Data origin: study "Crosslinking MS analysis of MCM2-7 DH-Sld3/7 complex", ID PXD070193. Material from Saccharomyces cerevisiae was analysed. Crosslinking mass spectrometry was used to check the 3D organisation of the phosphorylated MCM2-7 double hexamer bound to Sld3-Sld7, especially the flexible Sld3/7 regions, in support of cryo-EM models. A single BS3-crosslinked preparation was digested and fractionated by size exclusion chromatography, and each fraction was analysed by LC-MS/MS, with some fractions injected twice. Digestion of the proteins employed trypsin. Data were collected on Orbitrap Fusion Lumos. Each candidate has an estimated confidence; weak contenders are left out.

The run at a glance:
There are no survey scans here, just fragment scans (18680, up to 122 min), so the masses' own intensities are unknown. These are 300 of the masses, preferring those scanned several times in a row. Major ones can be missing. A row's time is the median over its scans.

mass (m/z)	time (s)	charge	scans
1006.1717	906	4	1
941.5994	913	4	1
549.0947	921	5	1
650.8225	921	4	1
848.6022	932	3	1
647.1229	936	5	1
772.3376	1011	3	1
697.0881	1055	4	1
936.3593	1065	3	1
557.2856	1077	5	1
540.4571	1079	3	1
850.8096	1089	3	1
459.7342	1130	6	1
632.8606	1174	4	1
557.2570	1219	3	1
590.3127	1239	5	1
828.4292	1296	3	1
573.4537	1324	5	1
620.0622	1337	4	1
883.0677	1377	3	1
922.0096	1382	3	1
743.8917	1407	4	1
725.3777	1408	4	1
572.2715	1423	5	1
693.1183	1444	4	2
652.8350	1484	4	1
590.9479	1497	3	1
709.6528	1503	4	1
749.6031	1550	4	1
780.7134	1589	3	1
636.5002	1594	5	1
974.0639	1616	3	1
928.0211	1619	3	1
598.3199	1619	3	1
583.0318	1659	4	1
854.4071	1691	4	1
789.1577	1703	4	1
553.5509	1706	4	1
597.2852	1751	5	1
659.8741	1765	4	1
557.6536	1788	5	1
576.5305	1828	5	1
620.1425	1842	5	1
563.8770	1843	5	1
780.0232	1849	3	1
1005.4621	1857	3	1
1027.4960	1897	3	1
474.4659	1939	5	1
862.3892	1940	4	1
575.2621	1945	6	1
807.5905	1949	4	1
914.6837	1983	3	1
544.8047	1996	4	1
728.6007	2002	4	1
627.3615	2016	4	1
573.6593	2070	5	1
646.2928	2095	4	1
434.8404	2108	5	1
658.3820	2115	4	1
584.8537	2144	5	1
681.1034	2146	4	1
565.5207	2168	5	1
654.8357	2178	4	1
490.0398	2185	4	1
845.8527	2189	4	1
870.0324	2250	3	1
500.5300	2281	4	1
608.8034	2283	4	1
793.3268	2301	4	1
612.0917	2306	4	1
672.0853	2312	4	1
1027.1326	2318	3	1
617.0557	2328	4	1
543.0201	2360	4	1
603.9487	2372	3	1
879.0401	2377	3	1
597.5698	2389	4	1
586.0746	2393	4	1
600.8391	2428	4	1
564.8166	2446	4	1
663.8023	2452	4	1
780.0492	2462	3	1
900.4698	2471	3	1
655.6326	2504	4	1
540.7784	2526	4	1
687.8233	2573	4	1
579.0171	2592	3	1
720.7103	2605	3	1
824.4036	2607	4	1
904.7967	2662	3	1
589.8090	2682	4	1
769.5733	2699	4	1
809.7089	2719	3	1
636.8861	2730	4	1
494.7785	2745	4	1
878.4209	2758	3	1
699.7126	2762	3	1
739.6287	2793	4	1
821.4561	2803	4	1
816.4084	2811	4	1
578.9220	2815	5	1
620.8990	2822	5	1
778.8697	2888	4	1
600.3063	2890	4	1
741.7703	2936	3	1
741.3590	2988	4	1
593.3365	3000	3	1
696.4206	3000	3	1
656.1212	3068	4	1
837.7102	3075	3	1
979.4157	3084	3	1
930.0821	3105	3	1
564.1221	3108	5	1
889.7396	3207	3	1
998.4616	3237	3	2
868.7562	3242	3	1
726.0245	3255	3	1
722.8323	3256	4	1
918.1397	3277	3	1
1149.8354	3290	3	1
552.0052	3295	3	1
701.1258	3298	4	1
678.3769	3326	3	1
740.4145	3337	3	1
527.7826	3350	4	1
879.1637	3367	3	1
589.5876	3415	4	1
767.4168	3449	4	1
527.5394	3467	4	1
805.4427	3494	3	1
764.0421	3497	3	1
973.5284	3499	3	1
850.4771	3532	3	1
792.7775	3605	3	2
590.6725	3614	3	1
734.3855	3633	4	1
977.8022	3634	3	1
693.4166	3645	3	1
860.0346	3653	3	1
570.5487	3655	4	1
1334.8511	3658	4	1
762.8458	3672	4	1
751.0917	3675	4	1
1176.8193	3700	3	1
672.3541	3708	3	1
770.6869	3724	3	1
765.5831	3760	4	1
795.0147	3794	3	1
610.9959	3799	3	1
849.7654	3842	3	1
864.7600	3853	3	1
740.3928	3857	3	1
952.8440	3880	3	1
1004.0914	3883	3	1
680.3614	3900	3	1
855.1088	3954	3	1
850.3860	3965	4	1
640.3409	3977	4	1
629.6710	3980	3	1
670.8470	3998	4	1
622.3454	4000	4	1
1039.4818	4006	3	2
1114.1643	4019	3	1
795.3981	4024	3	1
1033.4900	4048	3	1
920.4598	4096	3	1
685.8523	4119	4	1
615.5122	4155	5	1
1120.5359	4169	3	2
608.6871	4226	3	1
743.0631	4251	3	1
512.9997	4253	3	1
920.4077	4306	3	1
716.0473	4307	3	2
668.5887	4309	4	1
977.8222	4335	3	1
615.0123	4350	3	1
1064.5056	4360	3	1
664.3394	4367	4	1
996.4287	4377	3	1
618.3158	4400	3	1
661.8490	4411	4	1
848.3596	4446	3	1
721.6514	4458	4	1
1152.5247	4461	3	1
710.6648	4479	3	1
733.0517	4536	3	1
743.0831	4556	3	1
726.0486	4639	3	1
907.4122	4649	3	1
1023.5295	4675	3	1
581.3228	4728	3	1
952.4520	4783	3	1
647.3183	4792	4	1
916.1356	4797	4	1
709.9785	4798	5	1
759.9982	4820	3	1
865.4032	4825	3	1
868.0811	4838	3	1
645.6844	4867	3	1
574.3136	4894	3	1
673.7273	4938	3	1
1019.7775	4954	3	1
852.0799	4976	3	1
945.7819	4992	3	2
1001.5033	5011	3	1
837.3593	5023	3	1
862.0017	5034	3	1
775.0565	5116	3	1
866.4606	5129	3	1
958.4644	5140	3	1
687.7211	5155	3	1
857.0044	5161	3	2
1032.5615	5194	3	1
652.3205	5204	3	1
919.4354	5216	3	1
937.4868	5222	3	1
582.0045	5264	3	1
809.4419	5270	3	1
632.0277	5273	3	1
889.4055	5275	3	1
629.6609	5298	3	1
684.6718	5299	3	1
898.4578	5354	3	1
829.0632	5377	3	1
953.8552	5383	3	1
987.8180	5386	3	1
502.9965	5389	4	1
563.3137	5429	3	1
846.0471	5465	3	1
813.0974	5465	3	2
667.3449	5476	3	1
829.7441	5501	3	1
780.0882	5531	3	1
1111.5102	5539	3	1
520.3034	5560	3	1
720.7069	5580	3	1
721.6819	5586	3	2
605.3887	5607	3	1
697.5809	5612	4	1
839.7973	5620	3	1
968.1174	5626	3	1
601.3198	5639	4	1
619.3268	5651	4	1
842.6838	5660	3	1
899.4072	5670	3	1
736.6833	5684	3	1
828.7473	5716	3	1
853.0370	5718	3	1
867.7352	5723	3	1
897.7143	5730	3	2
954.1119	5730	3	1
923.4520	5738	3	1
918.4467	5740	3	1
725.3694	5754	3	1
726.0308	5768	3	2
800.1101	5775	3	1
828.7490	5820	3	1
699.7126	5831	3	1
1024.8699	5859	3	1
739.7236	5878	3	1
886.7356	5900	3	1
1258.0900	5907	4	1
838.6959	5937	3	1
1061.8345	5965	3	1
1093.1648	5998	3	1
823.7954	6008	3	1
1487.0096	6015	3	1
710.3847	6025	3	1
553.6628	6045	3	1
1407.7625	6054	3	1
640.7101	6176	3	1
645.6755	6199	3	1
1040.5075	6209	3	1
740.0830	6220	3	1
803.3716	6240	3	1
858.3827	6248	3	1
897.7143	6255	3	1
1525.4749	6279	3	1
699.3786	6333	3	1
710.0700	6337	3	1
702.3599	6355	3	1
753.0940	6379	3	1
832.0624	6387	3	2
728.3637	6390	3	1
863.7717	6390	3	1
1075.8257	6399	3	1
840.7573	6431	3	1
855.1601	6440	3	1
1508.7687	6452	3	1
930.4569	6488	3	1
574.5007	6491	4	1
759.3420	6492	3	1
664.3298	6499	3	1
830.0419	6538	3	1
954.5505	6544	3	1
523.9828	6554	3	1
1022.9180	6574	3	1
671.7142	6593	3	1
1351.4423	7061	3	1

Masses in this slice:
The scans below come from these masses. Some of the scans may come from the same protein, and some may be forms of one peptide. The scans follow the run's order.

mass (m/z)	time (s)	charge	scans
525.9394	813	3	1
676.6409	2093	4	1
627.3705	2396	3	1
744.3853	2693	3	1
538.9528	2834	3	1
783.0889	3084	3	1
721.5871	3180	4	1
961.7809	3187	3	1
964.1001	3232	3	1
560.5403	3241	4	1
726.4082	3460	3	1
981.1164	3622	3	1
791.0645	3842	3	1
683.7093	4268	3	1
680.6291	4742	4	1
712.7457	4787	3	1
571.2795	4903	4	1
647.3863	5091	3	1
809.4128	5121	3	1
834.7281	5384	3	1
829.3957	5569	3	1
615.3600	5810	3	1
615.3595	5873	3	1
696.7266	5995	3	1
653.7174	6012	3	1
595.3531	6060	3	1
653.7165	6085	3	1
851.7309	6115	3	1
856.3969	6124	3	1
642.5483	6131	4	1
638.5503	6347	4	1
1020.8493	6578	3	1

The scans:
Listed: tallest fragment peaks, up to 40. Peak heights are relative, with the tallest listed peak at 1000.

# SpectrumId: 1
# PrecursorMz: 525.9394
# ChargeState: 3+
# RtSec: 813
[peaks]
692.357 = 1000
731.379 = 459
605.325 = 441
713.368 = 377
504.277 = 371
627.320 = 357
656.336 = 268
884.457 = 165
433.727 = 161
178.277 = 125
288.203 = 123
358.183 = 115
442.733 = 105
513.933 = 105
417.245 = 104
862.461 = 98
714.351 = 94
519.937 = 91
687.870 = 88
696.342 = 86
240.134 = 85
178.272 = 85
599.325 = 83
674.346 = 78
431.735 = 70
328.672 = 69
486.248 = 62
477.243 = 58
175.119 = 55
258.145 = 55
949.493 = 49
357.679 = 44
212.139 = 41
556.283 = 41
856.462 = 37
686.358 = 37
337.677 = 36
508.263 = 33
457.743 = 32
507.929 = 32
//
Best hit: SNRPTASK(ac)STSELR
Conf.: almost certain, 99%
Runners-up: nothing close
From: Mitochondrial morphogenesis protein SLD7 (SLD7, Q08457)
Ion assignments:
y1 175.119
int. SK(ac)-H2O 240.134
int. SK(ac) 258.145
y2 288.203
y6-H2O 2+ 337.677
b7 2+ 357.679
b3 358.183
y3 417.245
y7 2+ 431.735
b8-H2O 2+ 433.727
b8 2+ 442.733
b9-H2O 2+ 477.243
b9 2+ 486.248
y4 504.277
p-H2O 3+ 519.937
b5 556.283
a6 599.325
y5 605.325
b6 627.320
y6-H2O 674.346
a7 686.358
y12 2+ 687.870
y6 692.357
b7-H2O 696.342
b7 714.351
a8 856.462
y7 862.461
b8 884.457
y8 949.493

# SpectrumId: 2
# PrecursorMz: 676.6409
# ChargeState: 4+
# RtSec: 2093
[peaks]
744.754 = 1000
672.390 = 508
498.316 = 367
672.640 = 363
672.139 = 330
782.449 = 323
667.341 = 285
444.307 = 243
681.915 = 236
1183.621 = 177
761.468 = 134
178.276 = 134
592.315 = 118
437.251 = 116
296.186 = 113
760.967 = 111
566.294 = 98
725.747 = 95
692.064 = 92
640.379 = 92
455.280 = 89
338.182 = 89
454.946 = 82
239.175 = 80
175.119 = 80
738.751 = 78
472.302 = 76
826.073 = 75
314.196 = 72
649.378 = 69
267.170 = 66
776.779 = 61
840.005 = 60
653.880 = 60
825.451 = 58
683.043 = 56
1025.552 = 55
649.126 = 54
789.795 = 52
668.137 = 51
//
Best hit: no reliable match

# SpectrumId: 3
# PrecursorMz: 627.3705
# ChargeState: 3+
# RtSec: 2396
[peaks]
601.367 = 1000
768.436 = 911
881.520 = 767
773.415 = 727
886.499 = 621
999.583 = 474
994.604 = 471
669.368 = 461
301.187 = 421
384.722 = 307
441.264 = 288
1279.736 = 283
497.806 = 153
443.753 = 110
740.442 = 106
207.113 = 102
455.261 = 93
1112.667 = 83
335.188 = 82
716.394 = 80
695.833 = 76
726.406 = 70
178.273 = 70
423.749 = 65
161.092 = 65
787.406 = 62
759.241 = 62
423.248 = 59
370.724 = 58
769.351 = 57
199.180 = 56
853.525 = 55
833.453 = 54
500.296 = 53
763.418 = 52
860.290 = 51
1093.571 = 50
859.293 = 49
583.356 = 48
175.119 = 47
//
Best hit: NNRLRNLLTVPVIMAR
Conf.: highly likely, 85%
Runners-up: none of these - less likely, 15%
From: Pseudouridine synthase (PUS9, A6ZXT7)
Ion assignments:
y1 175.119
y6-NH3 2+ 335.188
b6 2+ 384.722
b7 2+ 441.264
b8 2+ 497.806
y6-NH3 669.368
a6 740.442
b6 768.436
b15 2+ 853.525
b7 881.520
b8 994.604

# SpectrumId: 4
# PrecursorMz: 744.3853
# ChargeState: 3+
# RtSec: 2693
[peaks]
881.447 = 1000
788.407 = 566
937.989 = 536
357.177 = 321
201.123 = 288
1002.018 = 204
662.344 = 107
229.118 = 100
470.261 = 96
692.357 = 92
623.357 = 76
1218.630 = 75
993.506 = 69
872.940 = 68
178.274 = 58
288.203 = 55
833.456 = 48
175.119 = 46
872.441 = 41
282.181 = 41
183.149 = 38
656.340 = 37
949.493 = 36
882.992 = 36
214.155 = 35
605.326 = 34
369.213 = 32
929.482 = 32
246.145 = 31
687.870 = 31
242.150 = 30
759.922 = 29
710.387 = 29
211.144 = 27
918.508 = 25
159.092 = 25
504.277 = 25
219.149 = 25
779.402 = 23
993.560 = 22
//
Against scan 1, this peptide measures about 655.34 Da heavier. Shared peaks include that scan's y1, y2, y4, y5, y6, y8 and y12 2+.
Best hit: DIQLWSNRPTASK(ac)STSELR
Conf.: highly likely, 85%
Runners-up: none of these - less likely, 15%
From: Mitochondrial morphogenesis protein SLD7 (SLD7, Q08457)
Ion assignments:
imm. W 159.092
y1 175.119
a2 201.123
int. IQ-CO 214.155
b2 229.118
int. IQ 242.150
y2 288.203
b3 357.177
b4 470.261
y4 504.277
y5 605.326
b5 656.340
y12 2+ 687.870
y6 692.357
y14-H2O 2+ 779.402
y14 2+ 788.407
y15-H2O 2+ 872.441
y15-NH3 2+ 872.940
y15 2+ 881.447
y16-NH3 2+ 929.482
y16 2+ 937.989
y8 949.493
y17-NH3 2+ 993.506
y17 2+ 1002.018
y11 1218.630

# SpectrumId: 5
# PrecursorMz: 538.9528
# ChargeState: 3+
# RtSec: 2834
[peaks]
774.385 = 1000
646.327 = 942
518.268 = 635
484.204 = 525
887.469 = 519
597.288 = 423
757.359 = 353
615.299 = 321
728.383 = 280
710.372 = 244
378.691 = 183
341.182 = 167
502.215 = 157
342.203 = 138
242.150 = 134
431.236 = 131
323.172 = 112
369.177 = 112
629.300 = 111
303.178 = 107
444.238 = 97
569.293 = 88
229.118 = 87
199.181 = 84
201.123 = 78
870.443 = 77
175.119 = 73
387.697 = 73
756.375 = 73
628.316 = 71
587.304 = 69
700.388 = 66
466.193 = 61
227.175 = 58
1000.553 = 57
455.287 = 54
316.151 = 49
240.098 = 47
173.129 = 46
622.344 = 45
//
Best hit: EGSIDIIIQQSQQR
Conf.: almost certain, 99%
Runners-up: nothing close
From: Mitochondrial morphogenesis protein SLD7 (SLD7, Q08457)
Ion assignments:
int. SI-CO 173.129
y1 175.119
int. II-CO 199.181
int. SI 201.123
int. II 227.175
int. ID 229.118
int. IQ 242.150
y2 303.178
int. SID 316.151
int. IDI 342.203
b4-H2O 369.177
y6-H2O 2+ 378.691
y6 2+ 387.697
y3 431.236
y7 2+ 444.238
int. IDII 455.287
b5-H2O 484.204
b5 502.215
y4 518.268
a6 587.304
b6-H2O 597.288
b6 615.299
y5-H2O 628.316
y5-NH3 629.300
y5 646.327
a7 700.388
b7-H2O 710.372
b7 728.383
y6-H2O 756.375
y6-NH3 757.359
y6 774.385
y7-NH3 870.443
y7 887.469
y8 1000.553

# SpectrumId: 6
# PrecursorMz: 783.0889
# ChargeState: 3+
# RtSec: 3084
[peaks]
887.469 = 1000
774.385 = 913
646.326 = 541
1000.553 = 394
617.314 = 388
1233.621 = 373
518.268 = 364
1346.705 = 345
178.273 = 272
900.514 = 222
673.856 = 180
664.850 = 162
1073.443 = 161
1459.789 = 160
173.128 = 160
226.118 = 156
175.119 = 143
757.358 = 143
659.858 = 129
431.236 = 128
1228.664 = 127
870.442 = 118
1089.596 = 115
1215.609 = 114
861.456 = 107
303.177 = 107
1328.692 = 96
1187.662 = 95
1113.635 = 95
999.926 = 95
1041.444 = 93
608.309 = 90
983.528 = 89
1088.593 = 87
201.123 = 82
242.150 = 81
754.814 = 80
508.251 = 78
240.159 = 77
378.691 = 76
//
Best hit: TRASVSKEGSIDIIIQQSQQR via the M+3 peak
Conf.: highly likely, 90%
Runners-up: nothing close
From: Mitochondrial morphogenesis protein SLD7 (SLD7, Q08457)
Ion assignments:
int. SI-CO 173.128
y1 175.119
int. SI 201.123
int. IQ 242.150
y2 303.177
y6-H2O 2+ 378.691
y3 431.236
y4 518.268
y5 646.326
y6-NH3 757.358
y6 774.385
y7-NH3 870.442
y7 887.469
y8-NH3 983.528
y8 1000.553
y9 1113.635
y10 1228.664

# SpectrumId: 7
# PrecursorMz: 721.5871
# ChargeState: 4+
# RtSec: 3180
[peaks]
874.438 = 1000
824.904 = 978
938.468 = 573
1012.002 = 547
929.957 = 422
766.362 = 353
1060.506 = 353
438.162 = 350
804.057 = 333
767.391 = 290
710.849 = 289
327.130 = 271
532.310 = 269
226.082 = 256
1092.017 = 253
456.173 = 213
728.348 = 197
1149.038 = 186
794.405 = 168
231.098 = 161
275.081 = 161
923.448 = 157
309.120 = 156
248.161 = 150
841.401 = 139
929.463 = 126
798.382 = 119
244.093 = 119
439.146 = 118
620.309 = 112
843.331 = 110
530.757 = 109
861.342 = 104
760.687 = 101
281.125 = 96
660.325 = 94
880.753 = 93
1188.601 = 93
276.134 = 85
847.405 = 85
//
Best hit: ENTELNC(cam)FQVDLTMKHEFDGQVTK
Conf.: almost certain, 99%
Runners-up: nothing close
From: Mitochondrial morphogenesis protein SLD7 (SLD7, Q08457)
Ion assignments:
b2-H2O 226.082
int. TE 231.098
b2 244.093
y2 248.161
int. NC(cam) 275.081
int. FQ 276.134
b3-H2O 327.130
b4-H2O 456.173
y9 2+ 530.757
y5 532.310
y11 2+ 660.325
y12 2+ 710.849
y18 3+ 728.348
y19 3+ 766.362
y13 2+ 767.391
y7 794.405
y20 3+ 804.057
y14 2+ 824.904
b7-H2O 843.331
b7 861.342
y15 2+ 874.438
y22 3+ 880.753
y8 923.448
y16-H2O 2+ 929.463
y16-NH3 2+ 929.957
y16 2+ 938.468
y17 2+ 1012.002
y9 1060.506
y18 2+ 1092.017
y19 2+ 1149.038
y10 1188.601

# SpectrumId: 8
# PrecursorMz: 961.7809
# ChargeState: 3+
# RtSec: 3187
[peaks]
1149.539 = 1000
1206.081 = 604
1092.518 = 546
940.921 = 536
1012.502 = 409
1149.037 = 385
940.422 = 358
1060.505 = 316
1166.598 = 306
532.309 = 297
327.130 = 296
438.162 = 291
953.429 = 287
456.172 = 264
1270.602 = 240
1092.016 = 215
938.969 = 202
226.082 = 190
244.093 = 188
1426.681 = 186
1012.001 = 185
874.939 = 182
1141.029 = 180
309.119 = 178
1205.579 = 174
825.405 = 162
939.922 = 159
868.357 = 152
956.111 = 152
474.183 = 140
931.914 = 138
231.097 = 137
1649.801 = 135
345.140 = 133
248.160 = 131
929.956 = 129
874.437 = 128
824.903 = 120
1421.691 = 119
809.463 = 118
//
Same neutral mass as scan 7, in a different charge state and at about the same time. The peaks in common include that scan's y2, y5, y9, y14 2+, y15 2+, y17 2+, y18 2+ and y19 2+.
Best hit: ENTELNC(cam)FQVDLTMKHEFDGQVTK
Conf.: highly likely, 90%
Runners-up: nothing close
From: Mitochondrial morphogenesis protein SLD7 (SLD7, Q08457)
Ion assignments:
b2-H2O 226.082
b2 244.093
y2 248.160
b3-H2O 327.130
b3 345.140
b4-H2O 456.172
b4 474.183
y5 532.309
y14 2+ 824.903
y14 2+ iso1 825.405
y15 2+ 874.437
y15 2+ iso1 874.939
y16-NH3 2+ 929.956
p-NH3 3+ 956.111
y17 2+ 1012.001
y17 2+ iso1 1012.502
y9 1060.505
y18 2+ 1092.016
y18 2+ iso1 1092.518
y19 2+ 1149.037
y19 2+ iso1 1149.539
y20 2+ 1205.579

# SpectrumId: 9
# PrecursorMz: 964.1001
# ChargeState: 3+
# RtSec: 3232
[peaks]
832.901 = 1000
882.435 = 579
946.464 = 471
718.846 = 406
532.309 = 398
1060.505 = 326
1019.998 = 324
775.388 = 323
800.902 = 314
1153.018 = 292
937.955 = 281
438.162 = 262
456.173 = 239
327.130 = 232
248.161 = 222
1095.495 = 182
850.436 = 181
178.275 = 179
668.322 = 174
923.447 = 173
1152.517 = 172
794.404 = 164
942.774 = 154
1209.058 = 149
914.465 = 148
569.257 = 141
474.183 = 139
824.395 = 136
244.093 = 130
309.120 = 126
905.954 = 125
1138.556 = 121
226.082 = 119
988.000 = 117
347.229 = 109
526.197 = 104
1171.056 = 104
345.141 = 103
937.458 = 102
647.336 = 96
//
Relative to scan 8, this peptide measures about 6.96 Da heavier. Recurring here: scan 8's b2, b3, b4, y2, y5 and y9. Shifted by that mass, divided by the ion's charge: that scan's y18 2+ to 1095.495, y19 2+ to 1152.517, y20 2+ to 1209.058.
Best hit: ENTELNC(triox)FQVDLTM(ox)KHEFDGQVTK
Conf.: highly likely, 90%
Runners-up: nothing close
From: Mitochondrial morphogenesis protein SLD7 (SLD7, Q08457)
Ion assignments:
b2-H2O 226.082
b2 244.093
y2 248.161
b3-H2O 327.130
b3 345.141
y3 347.229
b4-H2O 456.173
b4 474.183
int. LNC(triox)F 526.197
y5 532.309
b5-H2O 569.257
y6 647.336
y11 2+ 668.322
y12 2+ 718.846
y13 2+ 775.388
y7 794.404
y14-CH4SO 2+ 800.902
y14-NH3 2+ 824.395
y14 2+ 832.901
y15-CH4SO 2+ 850.436
y15 2+ 882.435
y16-CH4SO 2+ 914.465
y8 923.447
y16-H2O 2+ 937.458
y16-NH3 2+ 937.955
p-CH4SO 3+ 942.774
y16 2+ 946.464
y17-CH4SO 2+ 988.000
y17 2+ 1019.998
y9 1060.505
y18 2+ 1095.495
y19 2+ 1152.517
y19 2+ iso1 1153.018
y20 2+ 1209.058

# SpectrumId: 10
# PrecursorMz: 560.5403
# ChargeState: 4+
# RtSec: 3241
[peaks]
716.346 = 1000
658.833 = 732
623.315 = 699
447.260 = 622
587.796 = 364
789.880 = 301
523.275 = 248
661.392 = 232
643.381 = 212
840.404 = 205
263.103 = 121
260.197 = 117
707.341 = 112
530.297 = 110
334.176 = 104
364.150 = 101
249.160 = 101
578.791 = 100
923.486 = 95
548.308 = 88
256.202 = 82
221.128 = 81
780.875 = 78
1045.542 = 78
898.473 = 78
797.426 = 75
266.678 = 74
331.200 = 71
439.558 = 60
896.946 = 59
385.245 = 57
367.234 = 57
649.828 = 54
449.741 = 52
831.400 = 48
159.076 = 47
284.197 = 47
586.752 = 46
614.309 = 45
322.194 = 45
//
Best hit: (ac)-LYKITFDAAEFTHRDELK
Conf.: about even, 45%
Runners-up: LYK(ac)ITFDAAEFTHRDELK - about even, 45%; none of these - less likely, 10%
The site of the modification is ambiguous.
From: Mitochondrial morphogenesis protein SLD7 (SLD7, Q08457)
Ion assignments (first sequence):
y2 260.197
int. FD 263.103
b5-H2O 2+ 322.194
b5 2+ 331.200
int. TFD 364.150
y11 3+ 439.558
b3 447.260
y7 2+ 449.741
y8 2+ 523.275
y9-H2O 2+ 578.791
y9 2+ 587.796
y10-H2O 2+ 614.309
y10 2+ 623.315
b5-H2O 643.381
y11-H2O 2+ 649.828
y11 2+ 658.833
b5 661.392
y12-H2O 2+ 707.341
y12 2+ 716.346
y13-H2O 2+ 780.875
y13 2+ 789.880
y6 797.426
y14-H2O 2+ 831.400
y14 2+ 840.404
y15 2+ 896.946
y7 898.473
b7 923.486
y8 1045.542

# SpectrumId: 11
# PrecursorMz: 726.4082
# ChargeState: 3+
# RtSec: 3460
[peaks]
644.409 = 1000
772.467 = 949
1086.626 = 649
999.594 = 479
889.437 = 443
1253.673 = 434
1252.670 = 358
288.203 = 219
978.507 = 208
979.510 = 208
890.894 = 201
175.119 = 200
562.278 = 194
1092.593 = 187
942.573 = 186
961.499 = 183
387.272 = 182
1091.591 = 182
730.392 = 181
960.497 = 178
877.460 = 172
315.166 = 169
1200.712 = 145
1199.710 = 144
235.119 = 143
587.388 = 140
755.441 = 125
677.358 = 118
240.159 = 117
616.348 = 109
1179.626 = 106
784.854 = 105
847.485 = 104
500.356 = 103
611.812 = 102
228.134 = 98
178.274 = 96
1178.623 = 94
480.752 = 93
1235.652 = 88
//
Best hit: KLC(cam)TLNFTLSGK(ac)QGSLVIR
Conf.: highly likely, 90%
Runners-up: nothing close
From: Mitochondrial morphogenesis protein SLD7 (SLD7, Q08457)
Ion assignments:
y1 175.119
int. LN 228.134
y2 288.203
int. SGK(ac) 315.166
y3 387.272
b8-H2O 2+ 480.752
y4 500.356
y5 587.388
b5 616.348
y6 644.409
b6 730.392
y7-NH3 755.441
y7 772.467
b7 877.460
y8 942.573
b8-H2O 960.497
b8-H2O iso1 961.499
b8 978.507
b8 iso1 979.510
y9 999.594
y10 1086.626
b9 1091.591
b9 iso1 1092.593
b10 1178.623
b10 iso1 1179.626
y11 1199.710
y11 iso1 1200.712
b11 1235.652

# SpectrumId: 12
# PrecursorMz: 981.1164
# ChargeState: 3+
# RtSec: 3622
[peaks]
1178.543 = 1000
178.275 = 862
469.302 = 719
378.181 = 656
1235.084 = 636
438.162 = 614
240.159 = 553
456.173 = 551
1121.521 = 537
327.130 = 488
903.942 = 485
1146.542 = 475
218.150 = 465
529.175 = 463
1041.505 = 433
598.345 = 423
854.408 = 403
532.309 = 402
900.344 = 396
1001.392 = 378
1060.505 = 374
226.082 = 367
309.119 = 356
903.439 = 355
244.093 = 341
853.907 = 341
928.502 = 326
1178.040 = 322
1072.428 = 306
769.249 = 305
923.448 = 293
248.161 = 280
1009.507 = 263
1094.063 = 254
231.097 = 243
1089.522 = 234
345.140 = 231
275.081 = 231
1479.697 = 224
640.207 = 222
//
Best hit: ENTELNC(cam)FQVDLTM(ox)K(ac)HEFDGQVTK
Conf.: about even, 40%
Runners-up: none of these - about even, 60%
From: Mitochondrial morphogenesis protein SLD7 (SLD7, Q08457), if the peptide is right
Ion assignments:
b2-H2O 226.082
b2 244.093
y2 248.161
b3-H2O 327.130
b3 345.140
b4-H2O 456.173
y5 532.309
y14 2+ 853.907
y14 2+ iso1 854.408
y15 2+ 903.439
y15 2+ iso1 903.942
y8 923.448
y9 1060.505
y19 2+ 1178.040

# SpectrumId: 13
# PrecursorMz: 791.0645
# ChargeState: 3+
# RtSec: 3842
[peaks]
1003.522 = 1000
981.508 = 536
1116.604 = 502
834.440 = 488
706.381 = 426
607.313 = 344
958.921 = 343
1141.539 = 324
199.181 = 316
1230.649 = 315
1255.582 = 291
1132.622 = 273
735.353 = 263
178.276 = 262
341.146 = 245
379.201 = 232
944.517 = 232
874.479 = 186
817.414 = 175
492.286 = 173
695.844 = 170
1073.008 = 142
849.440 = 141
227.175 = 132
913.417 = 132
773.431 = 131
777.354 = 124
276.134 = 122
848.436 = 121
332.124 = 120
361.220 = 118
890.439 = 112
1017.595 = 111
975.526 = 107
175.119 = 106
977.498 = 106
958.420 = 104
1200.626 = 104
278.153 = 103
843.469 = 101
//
Best hit: IIFRENTELNC(cam)FQVDLTMK
Conf.: almost certain, 99%
Runners-up: nothing close
From: Mitochondrial morphogenesis protein SLD7 (SLD7, Q08457)
Ion assignments:
a2 199.181
b2 227.175
int. FQ 276.134
y2 278.153
y3 379.201
y4 492.286
y5 607.313
b11 2+ 695.844
y6 706.381
b6 773.431
y7-NH3 817.414
y7 834.440
b7 874.479
a8 975.526
y8 981.508
b8 1003.522
y17 2+ 1073.008
b9 1116.604
y9 1141.539
b10 1230.649
y10 1255.582

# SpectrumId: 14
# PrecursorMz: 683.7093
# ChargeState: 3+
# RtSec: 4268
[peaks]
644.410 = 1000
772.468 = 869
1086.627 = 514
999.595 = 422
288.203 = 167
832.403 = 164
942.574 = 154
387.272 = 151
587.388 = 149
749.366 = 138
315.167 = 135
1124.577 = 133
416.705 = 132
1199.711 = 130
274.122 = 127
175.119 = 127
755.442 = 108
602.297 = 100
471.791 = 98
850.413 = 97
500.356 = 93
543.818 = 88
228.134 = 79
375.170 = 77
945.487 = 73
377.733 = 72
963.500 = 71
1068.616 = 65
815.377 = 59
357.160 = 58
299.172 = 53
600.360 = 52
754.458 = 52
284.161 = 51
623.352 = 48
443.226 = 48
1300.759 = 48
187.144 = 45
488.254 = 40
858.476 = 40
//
Compared with scan 11, this peptide measures about 128.10 Da lighter. Shared peaks include scan 11's y4, y5, y6, y7, y8, y9, y10 and y11. Moved by the same mass: scan 11's b5 to 488.254 (b4 here), b6 to 602.297 (b5 here), b7 to 749.366 (b6 here), b8 to 850.413 (b7 here), b9 to 963.500 (b8 here).
Best hit: LC(cam)TLNFTLSGK(ac)QGSLVIR
Conf.: highly likely, 90%
Runners-up: nothing close
From: Mitochondrial morphogenesis protein SLD7 (SLD7, Q08457)
Ion assignments:
y1 175.119
int. LN 228.134
b2 274.122
y2 288.203
int. K(ac)Q 299.172
int. SGK(ac) 315.167
b3-H2O 357.160
b3 375.170
y7-H2O 2+ 377.733
y3 387.272
int. SGK(ac)Q 443.226
y8 2+ 471.791
b4 488.254
y4 500.356
y10 2+ 543.818
y5 587.388
y11 2+ 600.360
b5 602.297
y6 644.410
b6 749.366
y7-H2O 754.458
y7-NH3 755.442
y7 772.468
b7-H2O 832.403
b7 850.413
y8 942.574
b8-H2O 945.487
b8 963.500
y9 999.595
y10-H2O 1068.616
y10 1086.627
y11 1199.711
y12 1300.759

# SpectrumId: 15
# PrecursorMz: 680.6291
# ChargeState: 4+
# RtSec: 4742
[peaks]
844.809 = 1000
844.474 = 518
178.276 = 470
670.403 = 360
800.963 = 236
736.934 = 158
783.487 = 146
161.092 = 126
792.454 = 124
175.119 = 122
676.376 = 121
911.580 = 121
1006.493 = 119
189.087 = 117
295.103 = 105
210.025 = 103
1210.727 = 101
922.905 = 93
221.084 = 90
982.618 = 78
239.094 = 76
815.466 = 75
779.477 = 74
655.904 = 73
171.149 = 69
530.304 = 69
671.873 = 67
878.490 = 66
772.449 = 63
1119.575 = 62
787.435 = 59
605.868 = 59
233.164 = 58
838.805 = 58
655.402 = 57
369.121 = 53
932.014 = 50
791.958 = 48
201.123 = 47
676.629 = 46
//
Best hit: STSELRGQFIQYVDLAKLPLWVR
Conf.: almost certain, 99%
Runners-up: nothing close
From: Mitochondrial morphogenesis protein SLD7 (SLD7, Q08457)
Ion assignments:
a2 161.092
y1 175.119
b2 189.087
y10 2+ 605.868
y11 2+ 655.402
y11 2+ iso1 655.904
y5 670.403
p-NH3 4+ 676.376
p-NH3 4+ iso1 676.629
y12 2+ 736.934
y19 3+ 772.449
y6 783.487
y13-H2O 2+ 791.958
y13-NH3 2+ 792.454
y13 2+ 800.963
y20 3+ 815.466
y21 3+ 844.474
y21 3+ iso1 844.809
y7 911.580
y8 982.618
b9 1006.493
b10 1119.575
y10 1210.727

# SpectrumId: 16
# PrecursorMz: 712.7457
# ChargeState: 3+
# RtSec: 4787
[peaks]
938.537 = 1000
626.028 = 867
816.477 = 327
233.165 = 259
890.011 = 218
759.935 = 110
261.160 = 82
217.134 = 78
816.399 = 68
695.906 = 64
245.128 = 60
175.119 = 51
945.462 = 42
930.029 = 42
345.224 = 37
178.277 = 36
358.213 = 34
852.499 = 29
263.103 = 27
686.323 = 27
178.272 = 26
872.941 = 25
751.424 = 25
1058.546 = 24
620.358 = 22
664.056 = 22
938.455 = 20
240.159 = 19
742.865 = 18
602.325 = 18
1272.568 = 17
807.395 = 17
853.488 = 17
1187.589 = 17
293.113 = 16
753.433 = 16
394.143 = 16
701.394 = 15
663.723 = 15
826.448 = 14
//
Best hit: no peptide assigned

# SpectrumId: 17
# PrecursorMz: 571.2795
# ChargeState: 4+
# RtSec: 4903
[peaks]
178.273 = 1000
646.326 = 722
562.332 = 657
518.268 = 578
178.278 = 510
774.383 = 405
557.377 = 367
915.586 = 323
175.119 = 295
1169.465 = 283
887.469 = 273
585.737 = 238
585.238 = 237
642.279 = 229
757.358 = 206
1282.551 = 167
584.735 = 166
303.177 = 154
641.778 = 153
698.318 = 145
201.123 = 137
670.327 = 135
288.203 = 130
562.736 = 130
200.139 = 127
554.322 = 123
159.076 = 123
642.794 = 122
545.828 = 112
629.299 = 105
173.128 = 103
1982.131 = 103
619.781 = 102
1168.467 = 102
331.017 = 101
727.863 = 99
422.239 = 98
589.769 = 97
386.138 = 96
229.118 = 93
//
Best hit: no confident match

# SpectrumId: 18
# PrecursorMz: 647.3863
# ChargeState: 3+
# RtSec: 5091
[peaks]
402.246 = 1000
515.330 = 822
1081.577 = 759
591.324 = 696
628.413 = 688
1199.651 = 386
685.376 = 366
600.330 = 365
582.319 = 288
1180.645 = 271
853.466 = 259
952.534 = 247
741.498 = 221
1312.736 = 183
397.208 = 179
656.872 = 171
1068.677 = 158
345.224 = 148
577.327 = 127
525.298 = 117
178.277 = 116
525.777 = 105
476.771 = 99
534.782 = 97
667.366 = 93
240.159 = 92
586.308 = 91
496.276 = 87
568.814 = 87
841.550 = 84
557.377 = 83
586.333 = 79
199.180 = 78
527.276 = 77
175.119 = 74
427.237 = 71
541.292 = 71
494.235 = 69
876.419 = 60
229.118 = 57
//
Best hit: RLQFNET(-h2o)LSKLILGGLR
Conf.: less likely, 20%
Runners-up: RLQFNETLS(-h2o)KLILGGLR - less likely, 10%; RLQFNE(-h2o)TLSKLILGGLR - less likely, 10%; none of these - about even, 60%
The site of the modification is ambiguous.
From: Mitochondrial morphogenesis protein SLD7 (SLD7, Q08457), if the peptide is right
Ion assignments (first sequence):
y1 175.119
y3 345.224
y4 402.246
y5 515.330
b9-H2O 2+ 527.276
b10-H2O 2+ 591.324
b10 2+ 600.330
y6 628.413
b11 2+ 656.872
y7 741.498
b10 1199.651
b11 1312.736

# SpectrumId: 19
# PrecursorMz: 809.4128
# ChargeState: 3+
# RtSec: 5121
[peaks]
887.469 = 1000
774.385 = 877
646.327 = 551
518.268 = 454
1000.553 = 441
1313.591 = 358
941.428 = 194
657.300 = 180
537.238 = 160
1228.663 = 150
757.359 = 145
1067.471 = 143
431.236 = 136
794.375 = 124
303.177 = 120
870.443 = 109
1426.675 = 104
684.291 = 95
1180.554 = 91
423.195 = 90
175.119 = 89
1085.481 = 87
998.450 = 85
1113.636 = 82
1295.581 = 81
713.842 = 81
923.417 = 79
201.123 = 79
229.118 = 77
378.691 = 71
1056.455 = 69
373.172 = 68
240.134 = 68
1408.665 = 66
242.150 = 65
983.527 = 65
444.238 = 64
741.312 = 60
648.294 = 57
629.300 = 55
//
Best hit: TRASVS(ph)KEGSIDIIIQQSQQR via the M+2 peak
Conf.: less likely, 30%
Runners-up: TRAS(ph)VSKEGSIDIIIQQSQQR via the M+2 peak - less likely, 30%; T(ph)RASVSKEGSIDIIIQQSQQR via the M+2 peak - less likely, 20%; TRASVSKEGS(ph)IDIIIQQSQQR via the M+2 peak - less likely, 15%
The site of the modification is ambiguous.
From: Mitochondrial morphogenesis protein SLD7 (SLD7, Q08457)
Ion assignments (first sequence):
y1 175.119
int. SI 201.123
int. ID 229.118
int. IQ 242.150
y2 303.177
int. GSID 373.172
y6-H2O 2+ 378.691
y3 431.236
y7 2+ 444.238
y4 518.268
y5-NH3 629.300
y5 646.327
y6-NH3 757.359
y6 774.385
y7-NH3 870.443
y7 887.469
y8-NH3 983.527
y8 1000.553
y9 1113.636
y10 1228.663

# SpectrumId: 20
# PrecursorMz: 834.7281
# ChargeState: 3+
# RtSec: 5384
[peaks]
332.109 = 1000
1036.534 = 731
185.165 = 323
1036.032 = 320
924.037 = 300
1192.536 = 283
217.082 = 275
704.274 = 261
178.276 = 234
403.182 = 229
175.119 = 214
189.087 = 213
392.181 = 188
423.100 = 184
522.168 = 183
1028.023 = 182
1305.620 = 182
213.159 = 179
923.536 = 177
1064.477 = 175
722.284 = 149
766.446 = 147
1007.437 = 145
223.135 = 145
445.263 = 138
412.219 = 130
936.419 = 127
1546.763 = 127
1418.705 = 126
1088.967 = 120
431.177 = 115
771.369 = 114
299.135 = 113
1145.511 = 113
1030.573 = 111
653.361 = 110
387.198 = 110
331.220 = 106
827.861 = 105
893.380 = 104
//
Best hit: VILYDIMSNLDYIYM(ox)DHPDR
Conf.: highly likely, 90%
Runners-up: nothing close
From: Ubiquitin carboxyl-terminal hydrolase 15 (UBP15, P50101)
Ion assignments:
y1 175.119
a2 185.165
b2 213.159
y3 387.198
y13 2+ 827.861
y14 2+ 893.380
y16 2+ 1007.437
y17 2+ 1088.967
y18 2+ 1145.511

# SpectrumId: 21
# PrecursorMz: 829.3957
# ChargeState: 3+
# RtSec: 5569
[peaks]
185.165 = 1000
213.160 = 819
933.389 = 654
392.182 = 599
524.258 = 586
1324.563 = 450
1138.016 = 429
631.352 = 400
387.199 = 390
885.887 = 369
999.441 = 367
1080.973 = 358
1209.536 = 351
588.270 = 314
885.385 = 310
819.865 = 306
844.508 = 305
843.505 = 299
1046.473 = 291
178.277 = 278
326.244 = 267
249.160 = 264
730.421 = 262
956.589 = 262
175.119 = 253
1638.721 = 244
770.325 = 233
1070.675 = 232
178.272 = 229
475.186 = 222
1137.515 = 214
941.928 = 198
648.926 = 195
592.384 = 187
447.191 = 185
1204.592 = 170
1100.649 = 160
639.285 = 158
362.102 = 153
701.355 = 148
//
Compared with scan 20, this peptide measures about 16.00 Da lighter. Recurring here: that scan's b2, y1 and y3. Moved by the same mass, divided by the ion's charge: scan 20's y13 2+ to 819.865, y14 2+ to 885.385, y16 2+ to 999.441, y17 2+ to 1080.973, y18 2+ to 1137.515.
Best hit: VILYDIMSNLDYIYMDHPDR
Conf.: almost certain, 99%
Runners-up: nothing close
From: Ubiquitin carboxyl-terminal hydrolase 15 (UBP15, P50101)
Ion assignments:
y1 175.119
a2 185.165
b2 213.160
b3 326.244
y3 387.199
int. LYD 392.182
int. DIMS 447.191
y4 524.258
y5 639.285
y6 770.325
y13 2+ 819.865
y14 2+ 885.385
y14 2+ iso1 885.887
y7 933.389
y15 2+ 941.928
y16 2+ 999.441
y8 1046.473
y17 2+ 1080.973
y18 2+ 1137.515
y18 2+ iso1 1138.016
y9 1209.536
y10 1324.563
y13 1638.721

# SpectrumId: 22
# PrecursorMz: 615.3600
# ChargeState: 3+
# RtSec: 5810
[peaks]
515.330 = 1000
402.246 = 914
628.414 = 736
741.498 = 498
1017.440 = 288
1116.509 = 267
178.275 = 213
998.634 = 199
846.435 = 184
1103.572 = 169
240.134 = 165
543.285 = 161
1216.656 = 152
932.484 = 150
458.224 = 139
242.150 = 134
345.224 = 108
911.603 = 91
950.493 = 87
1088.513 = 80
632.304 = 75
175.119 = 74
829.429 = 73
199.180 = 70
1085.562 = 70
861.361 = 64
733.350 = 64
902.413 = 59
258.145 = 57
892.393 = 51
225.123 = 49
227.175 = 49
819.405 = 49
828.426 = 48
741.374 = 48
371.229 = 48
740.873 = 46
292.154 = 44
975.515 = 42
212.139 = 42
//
Best hit: LQFNETLSK(ac)LILGGLR
Conf.: highly likely, 90%
Runners-up: nothing close
From: Mitochondrial morphogenesis protein SLD7 (SLD7, Q08457)
Ion assignments:
y1 175.119
int. LI-CO 199.180
b2-NH3 225.123
int. LI 227.175
int. SK(ac)-H2O 240.134
b2 242.150
int. SK(ac) 258.145
y3 345.224
int. LSK(ac) 371.229
y4 402.246
int. NETL 458.224
y5 515.330
b9-H2O 2+ 543.285
y6 628.414
b5 632.304
b6 733.350
y7 741.498
b7-H2O 828.426
b7 846.435
y8 911.603
y9 998.634
b9-H2O 1085.562
b9 1103.572
b10 1216.656

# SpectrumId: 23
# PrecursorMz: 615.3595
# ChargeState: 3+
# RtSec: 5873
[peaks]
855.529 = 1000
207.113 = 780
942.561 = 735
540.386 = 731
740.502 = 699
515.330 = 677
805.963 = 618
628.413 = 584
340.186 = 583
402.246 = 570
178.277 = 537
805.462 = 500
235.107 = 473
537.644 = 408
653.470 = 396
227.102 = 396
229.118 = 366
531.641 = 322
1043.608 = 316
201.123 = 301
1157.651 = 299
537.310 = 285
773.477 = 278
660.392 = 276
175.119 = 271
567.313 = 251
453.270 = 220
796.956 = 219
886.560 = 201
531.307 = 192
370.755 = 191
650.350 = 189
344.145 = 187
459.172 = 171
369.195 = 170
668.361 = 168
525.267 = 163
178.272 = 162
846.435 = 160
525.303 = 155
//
Best hit: LQFNETLSK(ac)LILGGLR
Conf.: less likely, 30%
Runners-up: (ac)-LQFNETLSKLILGGLR - less likely, 5%; none of these - more likely than not, 65%
The site of the modification is ambiguous.
From: Mitochondrial morphogenesis protein SLD7 (SLD7, Q08457), if the peptide is right
Ion assignments (first sequence):
y1 175.119
y4 402.246
y5 515.330
y6 628.413
b7 846.435

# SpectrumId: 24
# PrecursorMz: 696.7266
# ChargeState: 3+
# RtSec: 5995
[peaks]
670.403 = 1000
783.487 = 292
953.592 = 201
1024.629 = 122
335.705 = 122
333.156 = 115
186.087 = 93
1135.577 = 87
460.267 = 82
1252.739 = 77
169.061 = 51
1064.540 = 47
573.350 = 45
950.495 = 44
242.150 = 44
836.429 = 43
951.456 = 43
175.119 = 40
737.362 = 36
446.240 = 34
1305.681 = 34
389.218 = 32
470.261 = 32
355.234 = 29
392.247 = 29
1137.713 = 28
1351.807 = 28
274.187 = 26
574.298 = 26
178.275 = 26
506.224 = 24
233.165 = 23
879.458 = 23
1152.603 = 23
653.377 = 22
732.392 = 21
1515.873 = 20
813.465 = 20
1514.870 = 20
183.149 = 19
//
Against scan 15, this peptide measures about 631.33 Da lighter. The peaks in common include that scan's y1, y5 and y6.
Best hit: GQFIQYVDLAK(ac)LPLWVR
Conf.: highly likely, 90%
Runners-up: nothing close
From: Mitochondrial morphogenesis protein SLD7 (SLD7, Q08457)
Ion assignments:
b2-NH3 169.061
y1 175.119
b2 186.087
int. IQ 242.150
y2 274.187
b3 333.156
y5 2+ 335.705
int. LAK(ac) 355.234
int. QFI 389.218
y6 2+ 392.247
b4 446.240
y3 460.267
int. DLAK(ac) 470.261
int. QYVD 506.224
y4 573.350
b5 574.298
y5-NH3 653.377
y5 670.403
b6 737.362
y6 783.487
b7 836.429
b8 951.456
y7 953.592
y8 1024.629
b9 1064.540
b10 1135.577
y9 1137.713
y10 1252.739
b11 1305.681
y11 1351.807
y12 1514.870
y12 iso1 1515.873

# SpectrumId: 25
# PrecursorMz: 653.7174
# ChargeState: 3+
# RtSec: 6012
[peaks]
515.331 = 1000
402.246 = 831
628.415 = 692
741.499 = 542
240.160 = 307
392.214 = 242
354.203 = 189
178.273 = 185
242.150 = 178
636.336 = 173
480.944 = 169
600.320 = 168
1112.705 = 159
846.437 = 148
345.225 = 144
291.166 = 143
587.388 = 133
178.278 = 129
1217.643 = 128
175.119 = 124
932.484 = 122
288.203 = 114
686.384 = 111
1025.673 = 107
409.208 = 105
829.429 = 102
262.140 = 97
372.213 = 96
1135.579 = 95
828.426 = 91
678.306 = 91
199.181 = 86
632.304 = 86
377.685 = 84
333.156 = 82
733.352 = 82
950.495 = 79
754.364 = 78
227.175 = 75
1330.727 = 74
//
Against scan 22, the neutral mass is about 115.07 Da heavier. Shared peaks include scan 22's y1, y3, y4, y5, y6 and y7.
Best hit: RLQFN(deam)ETLSKLILGGLR
Conf.: more likely than not, 70%
Runners-up: RLQ(deam)FNETLSKLILGGLR - less likely, 20%
From: Mitochondrial morphogenesis protein SLD7 (SLD7, Q08457)
Ion assignments (first sequence):
y1 175.119
int. LI-CO 199.181
int. LI 227.175
int. LQ 242.150
y2 288.203
y3 345.225
y4 402.246
y5 515.331
y6 628.415
y7 741.499

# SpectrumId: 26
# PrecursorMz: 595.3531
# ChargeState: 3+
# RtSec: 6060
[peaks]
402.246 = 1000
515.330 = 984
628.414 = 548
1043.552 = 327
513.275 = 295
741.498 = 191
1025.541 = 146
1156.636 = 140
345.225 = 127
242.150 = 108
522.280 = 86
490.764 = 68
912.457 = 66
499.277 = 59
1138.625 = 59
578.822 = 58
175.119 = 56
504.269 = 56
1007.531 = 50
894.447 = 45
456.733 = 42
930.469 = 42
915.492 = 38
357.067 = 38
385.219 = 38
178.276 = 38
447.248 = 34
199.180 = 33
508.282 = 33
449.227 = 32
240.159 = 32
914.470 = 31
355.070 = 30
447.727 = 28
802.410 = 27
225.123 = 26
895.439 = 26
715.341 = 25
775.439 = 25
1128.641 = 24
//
Best hit: LQFNET(-h2o)LSKLILGGLR
Conf.: less likely, 30%
Runners-up: LQFNETLS(-h2o)KLILGGLR - less likely, 25%; LQFNE(-h2o)TLSKLILGGLR - less likely, 15%; none of these - less likely, 30%
The site of the modification is ambiguous.
From: Mitochondrial morphogenesis protein SLD7 (SLD7, Q08457), if the peptide is right
Ion assignments (first sequence):
y1 175.119
b2-NH3 225.123
b2 242.150
y3 345.225
y4-NH3 385.219
y4 402.246
b9-H2O 2+ 513.275
y5 515.330
b9 2+ 522.280
b10 2+ 578.822
y6 628.414
b6 715.341
y7 741.498
b9-H2O 1025.541
b9 1043.552
a10 1128.641
b10-H2O 1138.625
b10 1156.636

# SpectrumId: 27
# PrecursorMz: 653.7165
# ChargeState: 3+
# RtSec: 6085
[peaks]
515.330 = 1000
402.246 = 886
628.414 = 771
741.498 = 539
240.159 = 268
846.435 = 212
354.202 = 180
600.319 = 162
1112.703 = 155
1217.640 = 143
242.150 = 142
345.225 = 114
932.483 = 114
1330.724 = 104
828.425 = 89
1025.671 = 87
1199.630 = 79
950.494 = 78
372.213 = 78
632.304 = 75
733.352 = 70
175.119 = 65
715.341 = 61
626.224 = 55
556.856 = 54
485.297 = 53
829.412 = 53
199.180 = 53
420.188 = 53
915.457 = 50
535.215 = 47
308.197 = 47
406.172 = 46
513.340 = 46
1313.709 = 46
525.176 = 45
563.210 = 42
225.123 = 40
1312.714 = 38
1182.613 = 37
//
Relative to scan 22, this peptide measures about 115.07 Da heavier. Shared peaks include scan 22's y1, y3, y4, y5, y6 and y7.
Best hit: RLQFN(deam)ETLSKLILGGLR
Conf.: more likely than not, 65%
Runners-up: RLQ(deam)FNETLSKLILGGLR - less likely, 20%
From: Mitochondrial morphogenesis protein SLD7 (SLD7, Q08457)
Ion assignments (first sequence):
y1 175.119
int. LQ 242.150
y3 345.225
y4 402.246
y5 515.330
y6 628.414
y7 741.498

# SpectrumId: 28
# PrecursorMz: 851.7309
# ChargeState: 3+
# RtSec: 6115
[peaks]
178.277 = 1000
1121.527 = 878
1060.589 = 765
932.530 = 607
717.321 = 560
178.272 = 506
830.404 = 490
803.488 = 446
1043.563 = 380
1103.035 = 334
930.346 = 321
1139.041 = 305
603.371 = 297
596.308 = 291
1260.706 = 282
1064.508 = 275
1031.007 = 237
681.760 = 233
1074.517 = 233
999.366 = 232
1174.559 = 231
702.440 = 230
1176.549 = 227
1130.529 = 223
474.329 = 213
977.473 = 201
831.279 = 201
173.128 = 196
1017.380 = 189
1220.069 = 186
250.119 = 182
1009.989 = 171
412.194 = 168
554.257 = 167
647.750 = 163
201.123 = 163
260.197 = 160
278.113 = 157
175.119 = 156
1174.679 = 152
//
Best hit: ISM(ox)GSGEEVSFESLQETVETLLK, carrying an aluminium ion in place of three protons (+23.958 Da) at an undetermined site
Conf.: highly likely, 90%
Runners-up: nothing close
From: Mitochondrial morphogenesis protein SLD7 (SLD7, Q08457)
Ion assignments:
a2 173.128
b2 201.123
y2 260.197
y4 474.329
y5 603.371
y6 702.440
y7 803.488
p-CH4SO 3+ 830.404
b8 831.279
b9 930.346
y8 932.530
b10-H2O 999.366
b10 1017.380
y9-NH3 1043.563
y9 1060.589
y11 1260.706

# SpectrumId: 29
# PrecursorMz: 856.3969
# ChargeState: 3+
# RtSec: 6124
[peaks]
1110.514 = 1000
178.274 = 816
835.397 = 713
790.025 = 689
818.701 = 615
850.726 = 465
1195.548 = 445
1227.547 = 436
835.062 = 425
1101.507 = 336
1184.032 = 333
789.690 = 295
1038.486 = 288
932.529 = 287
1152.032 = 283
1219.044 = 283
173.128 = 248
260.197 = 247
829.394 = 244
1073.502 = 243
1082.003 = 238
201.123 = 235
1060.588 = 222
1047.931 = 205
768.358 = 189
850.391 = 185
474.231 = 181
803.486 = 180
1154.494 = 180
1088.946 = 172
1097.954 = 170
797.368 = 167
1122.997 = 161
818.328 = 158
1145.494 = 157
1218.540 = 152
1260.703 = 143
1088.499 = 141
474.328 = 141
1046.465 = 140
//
Against scan 28, this peptide measures about 14.00 Da heavier. Recurring here: that scan's b2, y2, y4, y7, y8, y9 and y11.
Best hit: ISM(ox)GSGEEVSFESLQETVETLLK with a calcium ion in place of two protons (+37.947 Da) (unlocalised)
Conf.: highly likely, 90%
Runners-up: nothing close
From: Mitochondrial morphogenesis protein SLD7 (SLD7, Q08457)
Ion assignments:
a2 173.128
b2 201.123
y2 260.197
y4 474.328
y21 3+ 789.690
y21 3+ iso1 790.025
y7 803.486
y22 3+ 818.701
p-CH4SO 3+ 835.062
p-CH4SO 3+ iso1 835.397
p-H2O 3+ 850.391
p-NH3 3+ 850.726
y8 932.529
y18 2+ 1038.486
y9 1060.588
y19 2+ 1082.003
y20-H2O 2+ 1101.507
y20 2+ 1110.514
y21-CH4SO 2+ 1152.032
y21 2+ 1184.032
y22-CH4SO 2+ 1195.548
y22-H2O 2+ 1218.540
y22-NH3 2+ 1219.044
y22 2+ 1227.547
y11 1260.703

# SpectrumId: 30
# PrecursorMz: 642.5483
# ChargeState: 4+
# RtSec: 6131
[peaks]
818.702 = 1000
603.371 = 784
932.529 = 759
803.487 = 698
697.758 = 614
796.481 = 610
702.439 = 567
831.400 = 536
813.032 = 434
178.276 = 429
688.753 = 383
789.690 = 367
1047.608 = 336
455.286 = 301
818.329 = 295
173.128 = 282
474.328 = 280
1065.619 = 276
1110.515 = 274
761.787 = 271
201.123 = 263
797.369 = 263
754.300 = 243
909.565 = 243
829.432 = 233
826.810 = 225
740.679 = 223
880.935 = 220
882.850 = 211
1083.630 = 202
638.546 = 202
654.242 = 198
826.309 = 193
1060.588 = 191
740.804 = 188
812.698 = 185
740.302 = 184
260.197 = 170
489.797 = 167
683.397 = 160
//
Same neutral mass as scan 29, in a different charge state and at about the same time. The peaks in common include that scan's b2, y2, y4, y7, y8, y9 and y20 2+.
Best hit: ISM(ox)GSGEEVSFESLQETVETLLK, carrying a calcium ion in place of two protons (+37.947 Da) at an undetermined site
Conf.: highly likely, 90%
Runners-up: nothing close
From: Mitochondrial morphogenesis protein SLD7 (SLD7, Q08457)
Ion assignments:
a2 173.128
b2 201.123
y2 260.197
y4 474.328
y5 603.371
y6 702.439
y7 803.487
y14 2+ 831.400
y15 2+ 880.935
y8 932.529
y9 1060.588
y20 2+ 1110.515

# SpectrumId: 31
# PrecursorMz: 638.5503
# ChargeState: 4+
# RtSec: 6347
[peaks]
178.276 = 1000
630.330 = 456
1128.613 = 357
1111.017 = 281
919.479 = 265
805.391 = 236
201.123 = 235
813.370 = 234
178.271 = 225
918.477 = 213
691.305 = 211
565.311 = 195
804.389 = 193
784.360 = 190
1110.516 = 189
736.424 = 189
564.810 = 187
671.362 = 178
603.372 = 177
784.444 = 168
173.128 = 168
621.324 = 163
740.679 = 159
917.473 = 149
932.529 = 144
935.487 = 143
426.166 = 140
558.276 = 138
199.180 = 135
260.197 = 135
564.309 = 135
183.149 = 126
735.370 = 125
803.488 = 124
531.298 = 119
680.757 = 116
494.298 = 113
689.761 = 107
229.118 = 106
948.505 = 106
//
Best hit: ISMGSGEEVSFESLQETVETLLK with a calcium ion in place of two protons (+37.947 Da); the site is not settled
Conf.: about even, 40%
Runners-up: none of these - about even, 60%
From: Mitochondrial morphogenesis protein SLD7 (SLD7, Q08457), if the peptide is right
Ion assignments:
a2 173.128
b2 201.123
y2 260.197
y5 603.372
y7 803.488
y8 932.529
y20 2+ 1110.516
y20 2+ iso1 1111.017

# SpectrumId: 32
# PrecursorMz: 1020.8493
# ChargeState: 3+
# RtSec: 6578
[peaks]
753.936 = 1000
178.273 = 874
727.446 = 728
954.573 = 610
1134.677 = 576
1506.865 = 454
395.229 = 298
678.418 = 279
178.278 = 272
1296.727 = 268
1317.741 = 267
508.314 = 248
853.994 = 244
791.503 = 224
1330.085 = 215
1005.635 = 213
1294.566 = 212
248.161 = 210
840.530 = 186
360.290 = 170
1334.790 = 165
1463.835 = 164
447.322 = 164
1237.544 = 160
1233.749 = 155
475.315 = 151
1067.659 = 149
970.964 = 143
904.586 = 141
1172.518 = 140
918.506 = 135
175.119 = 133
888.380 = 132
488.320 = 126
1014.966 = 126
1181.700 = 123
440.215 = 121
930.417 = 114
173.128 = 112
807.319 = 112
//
Best hit: ISM(ox)GSGEEVSFESLQETVETLLK(ac)LFTK
Conf.: about even, 40%
Runners-up: none of these - about even, 60%
From: Mitochondrial morphogenesis protein SLD7 (SLD7, Q08457), if the peptide is right
Ion assignments:
a2 173.128
y2 248.161
y3 395.229
y4 508.314
y5 678.418
y6 791.503
b8 807.319
b9-H2O 888.380
y7 904.586
y8 1005.635
y9 1134.677
y10 1233.749
y11 1334.790
y12 1463.835

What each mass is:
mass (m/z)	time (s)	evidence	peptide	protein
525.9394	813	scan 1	SNRPTASK(ac)STSELR	SLD7
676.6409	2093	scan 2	unassigned	-
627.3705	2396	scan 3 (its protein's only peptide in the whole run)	NNRLRNLLTVPVIMAR	PUS9 (rests on one peptide)
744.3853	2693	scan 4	DIQLWSNRPTASK(ac)STSELR	SLD7
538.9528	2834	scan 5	EGSIDIIIQQSQQR	SLD7
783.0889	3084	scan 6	TRASVSKEGSIDIIIQQSQQR via the M+3 peak	SLD7
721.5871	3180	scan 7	ENTELNC(cam)FQVDLTMKHEFDGQVTK	SLD7
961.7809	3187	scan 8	ENTELNC(cam)FQVDLTMKHEFDGQVTK	SLD7
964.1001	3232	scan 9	ENTELNC(triox)FQVDLTM(ox)KHEFDGQVTK	SLD7
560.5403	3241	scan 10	(ac)-LYKITFDAAEFTHRDELK (site uncertain)	SLD7
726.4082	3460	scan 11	KLC(cam)TLNFTLSGK(ac)QGSLVIR	SLD7
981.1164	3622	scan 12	ENTELNC(cam)FQVDLTM(ox)K(ac)HEFDGQVTK (only a guess)	SLD7, if the peptide is right
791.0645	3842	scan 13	IIFRENTELNC(cam)FQVDLTMK	SLD7
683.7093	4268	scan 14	LC(cam)TLNFTLSGK(ac)QGSLVIR	SLD7
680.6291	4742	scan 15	STSELRGQFIQYVDLAKLPLWVR	SLD7
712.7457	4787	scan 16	unassigned	-
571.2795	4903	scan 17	unassigned	-
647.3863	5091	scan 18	RLQFNET(-h2o)LSKLILGGLR (only a guess)	SLD7, if the peptide is right
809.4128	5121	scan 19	TRASVS(ph)KEGSIDIIIQQSQQR via the M+2 peak (site uncertain)	SLD7
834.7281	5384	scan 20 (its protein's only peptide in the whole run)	VILYDIMSNLDYIYM(ox)DHPDR	UBP15 (rests on one peptide)
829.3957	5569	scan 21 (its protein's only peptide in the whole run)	VILYDIMSNLDYIYMDHPDR	UBP15 (rests on one peptide)
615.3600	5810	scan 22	LQFNETLSK(ac)LILGGLR	SLD7
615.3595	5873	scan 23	LQFNETLSK(ac)LILGGLR (only a guess)	SLD7, if the peptide is right
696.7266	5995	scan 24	GQFIQYVDLAK(ac)LPLWVR	SLD7
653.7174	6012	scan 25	RLQFN(deam)ETLSKLILGGLR (uncertain)	SLD7
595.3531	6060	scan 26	LQFNET(-h2o)LSKLILGGLR (only a guess)	SLD7, if the peptide is right
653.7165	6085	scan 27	RLQFN(deam)ETLSKLILGGLR (uncertain)	SLD7
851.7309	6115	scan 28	ISM(ox)GSGEEVSFESLQETVETLLK plus an aluminium ion in place of three protons (+23.958 Da), site not determined	SLD7
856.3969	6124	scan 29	ISM(ox)GSGEEVSFESLQETVETLLK with a calcium ion in place of two protons (+37.947 Da); the site is not settled	SLD7
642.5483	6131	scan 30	ISM(ox)GSGEEVSFESLQETVETLLK, carrying a calcium ion in place of two protons (+37.947 Da) at an undetermined site	SLD7
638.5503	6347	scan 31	ISMGSGEEVSFESLQETVETLLK + a calcium ion in place of two protons (+37.947 Da) (site open) (only a guess)	SLD7, if the peptide is right
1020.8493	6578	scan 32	ISM(ox)GSGEEVSFESLQETVETLLK(ac)LFTK (only a guess)	SLD7, if the peptide is right

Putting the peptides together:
- Scans 1, 4, 5, 6, 7, 8, 9, 10, 11, 13, 14, 15, 19, 22, 24, 25, 27, 28, 29 and 30: 14 peptides of Mitochondrial morphogenesis protein SLD7 (SLD7, Q08457). These scans cover residues 4-58, 108-135, 143-163, 181-197, 211-228 and 230-252 of its 257 residues. Scans 12, 18, 23, 26, 31 and 32 may belong here too.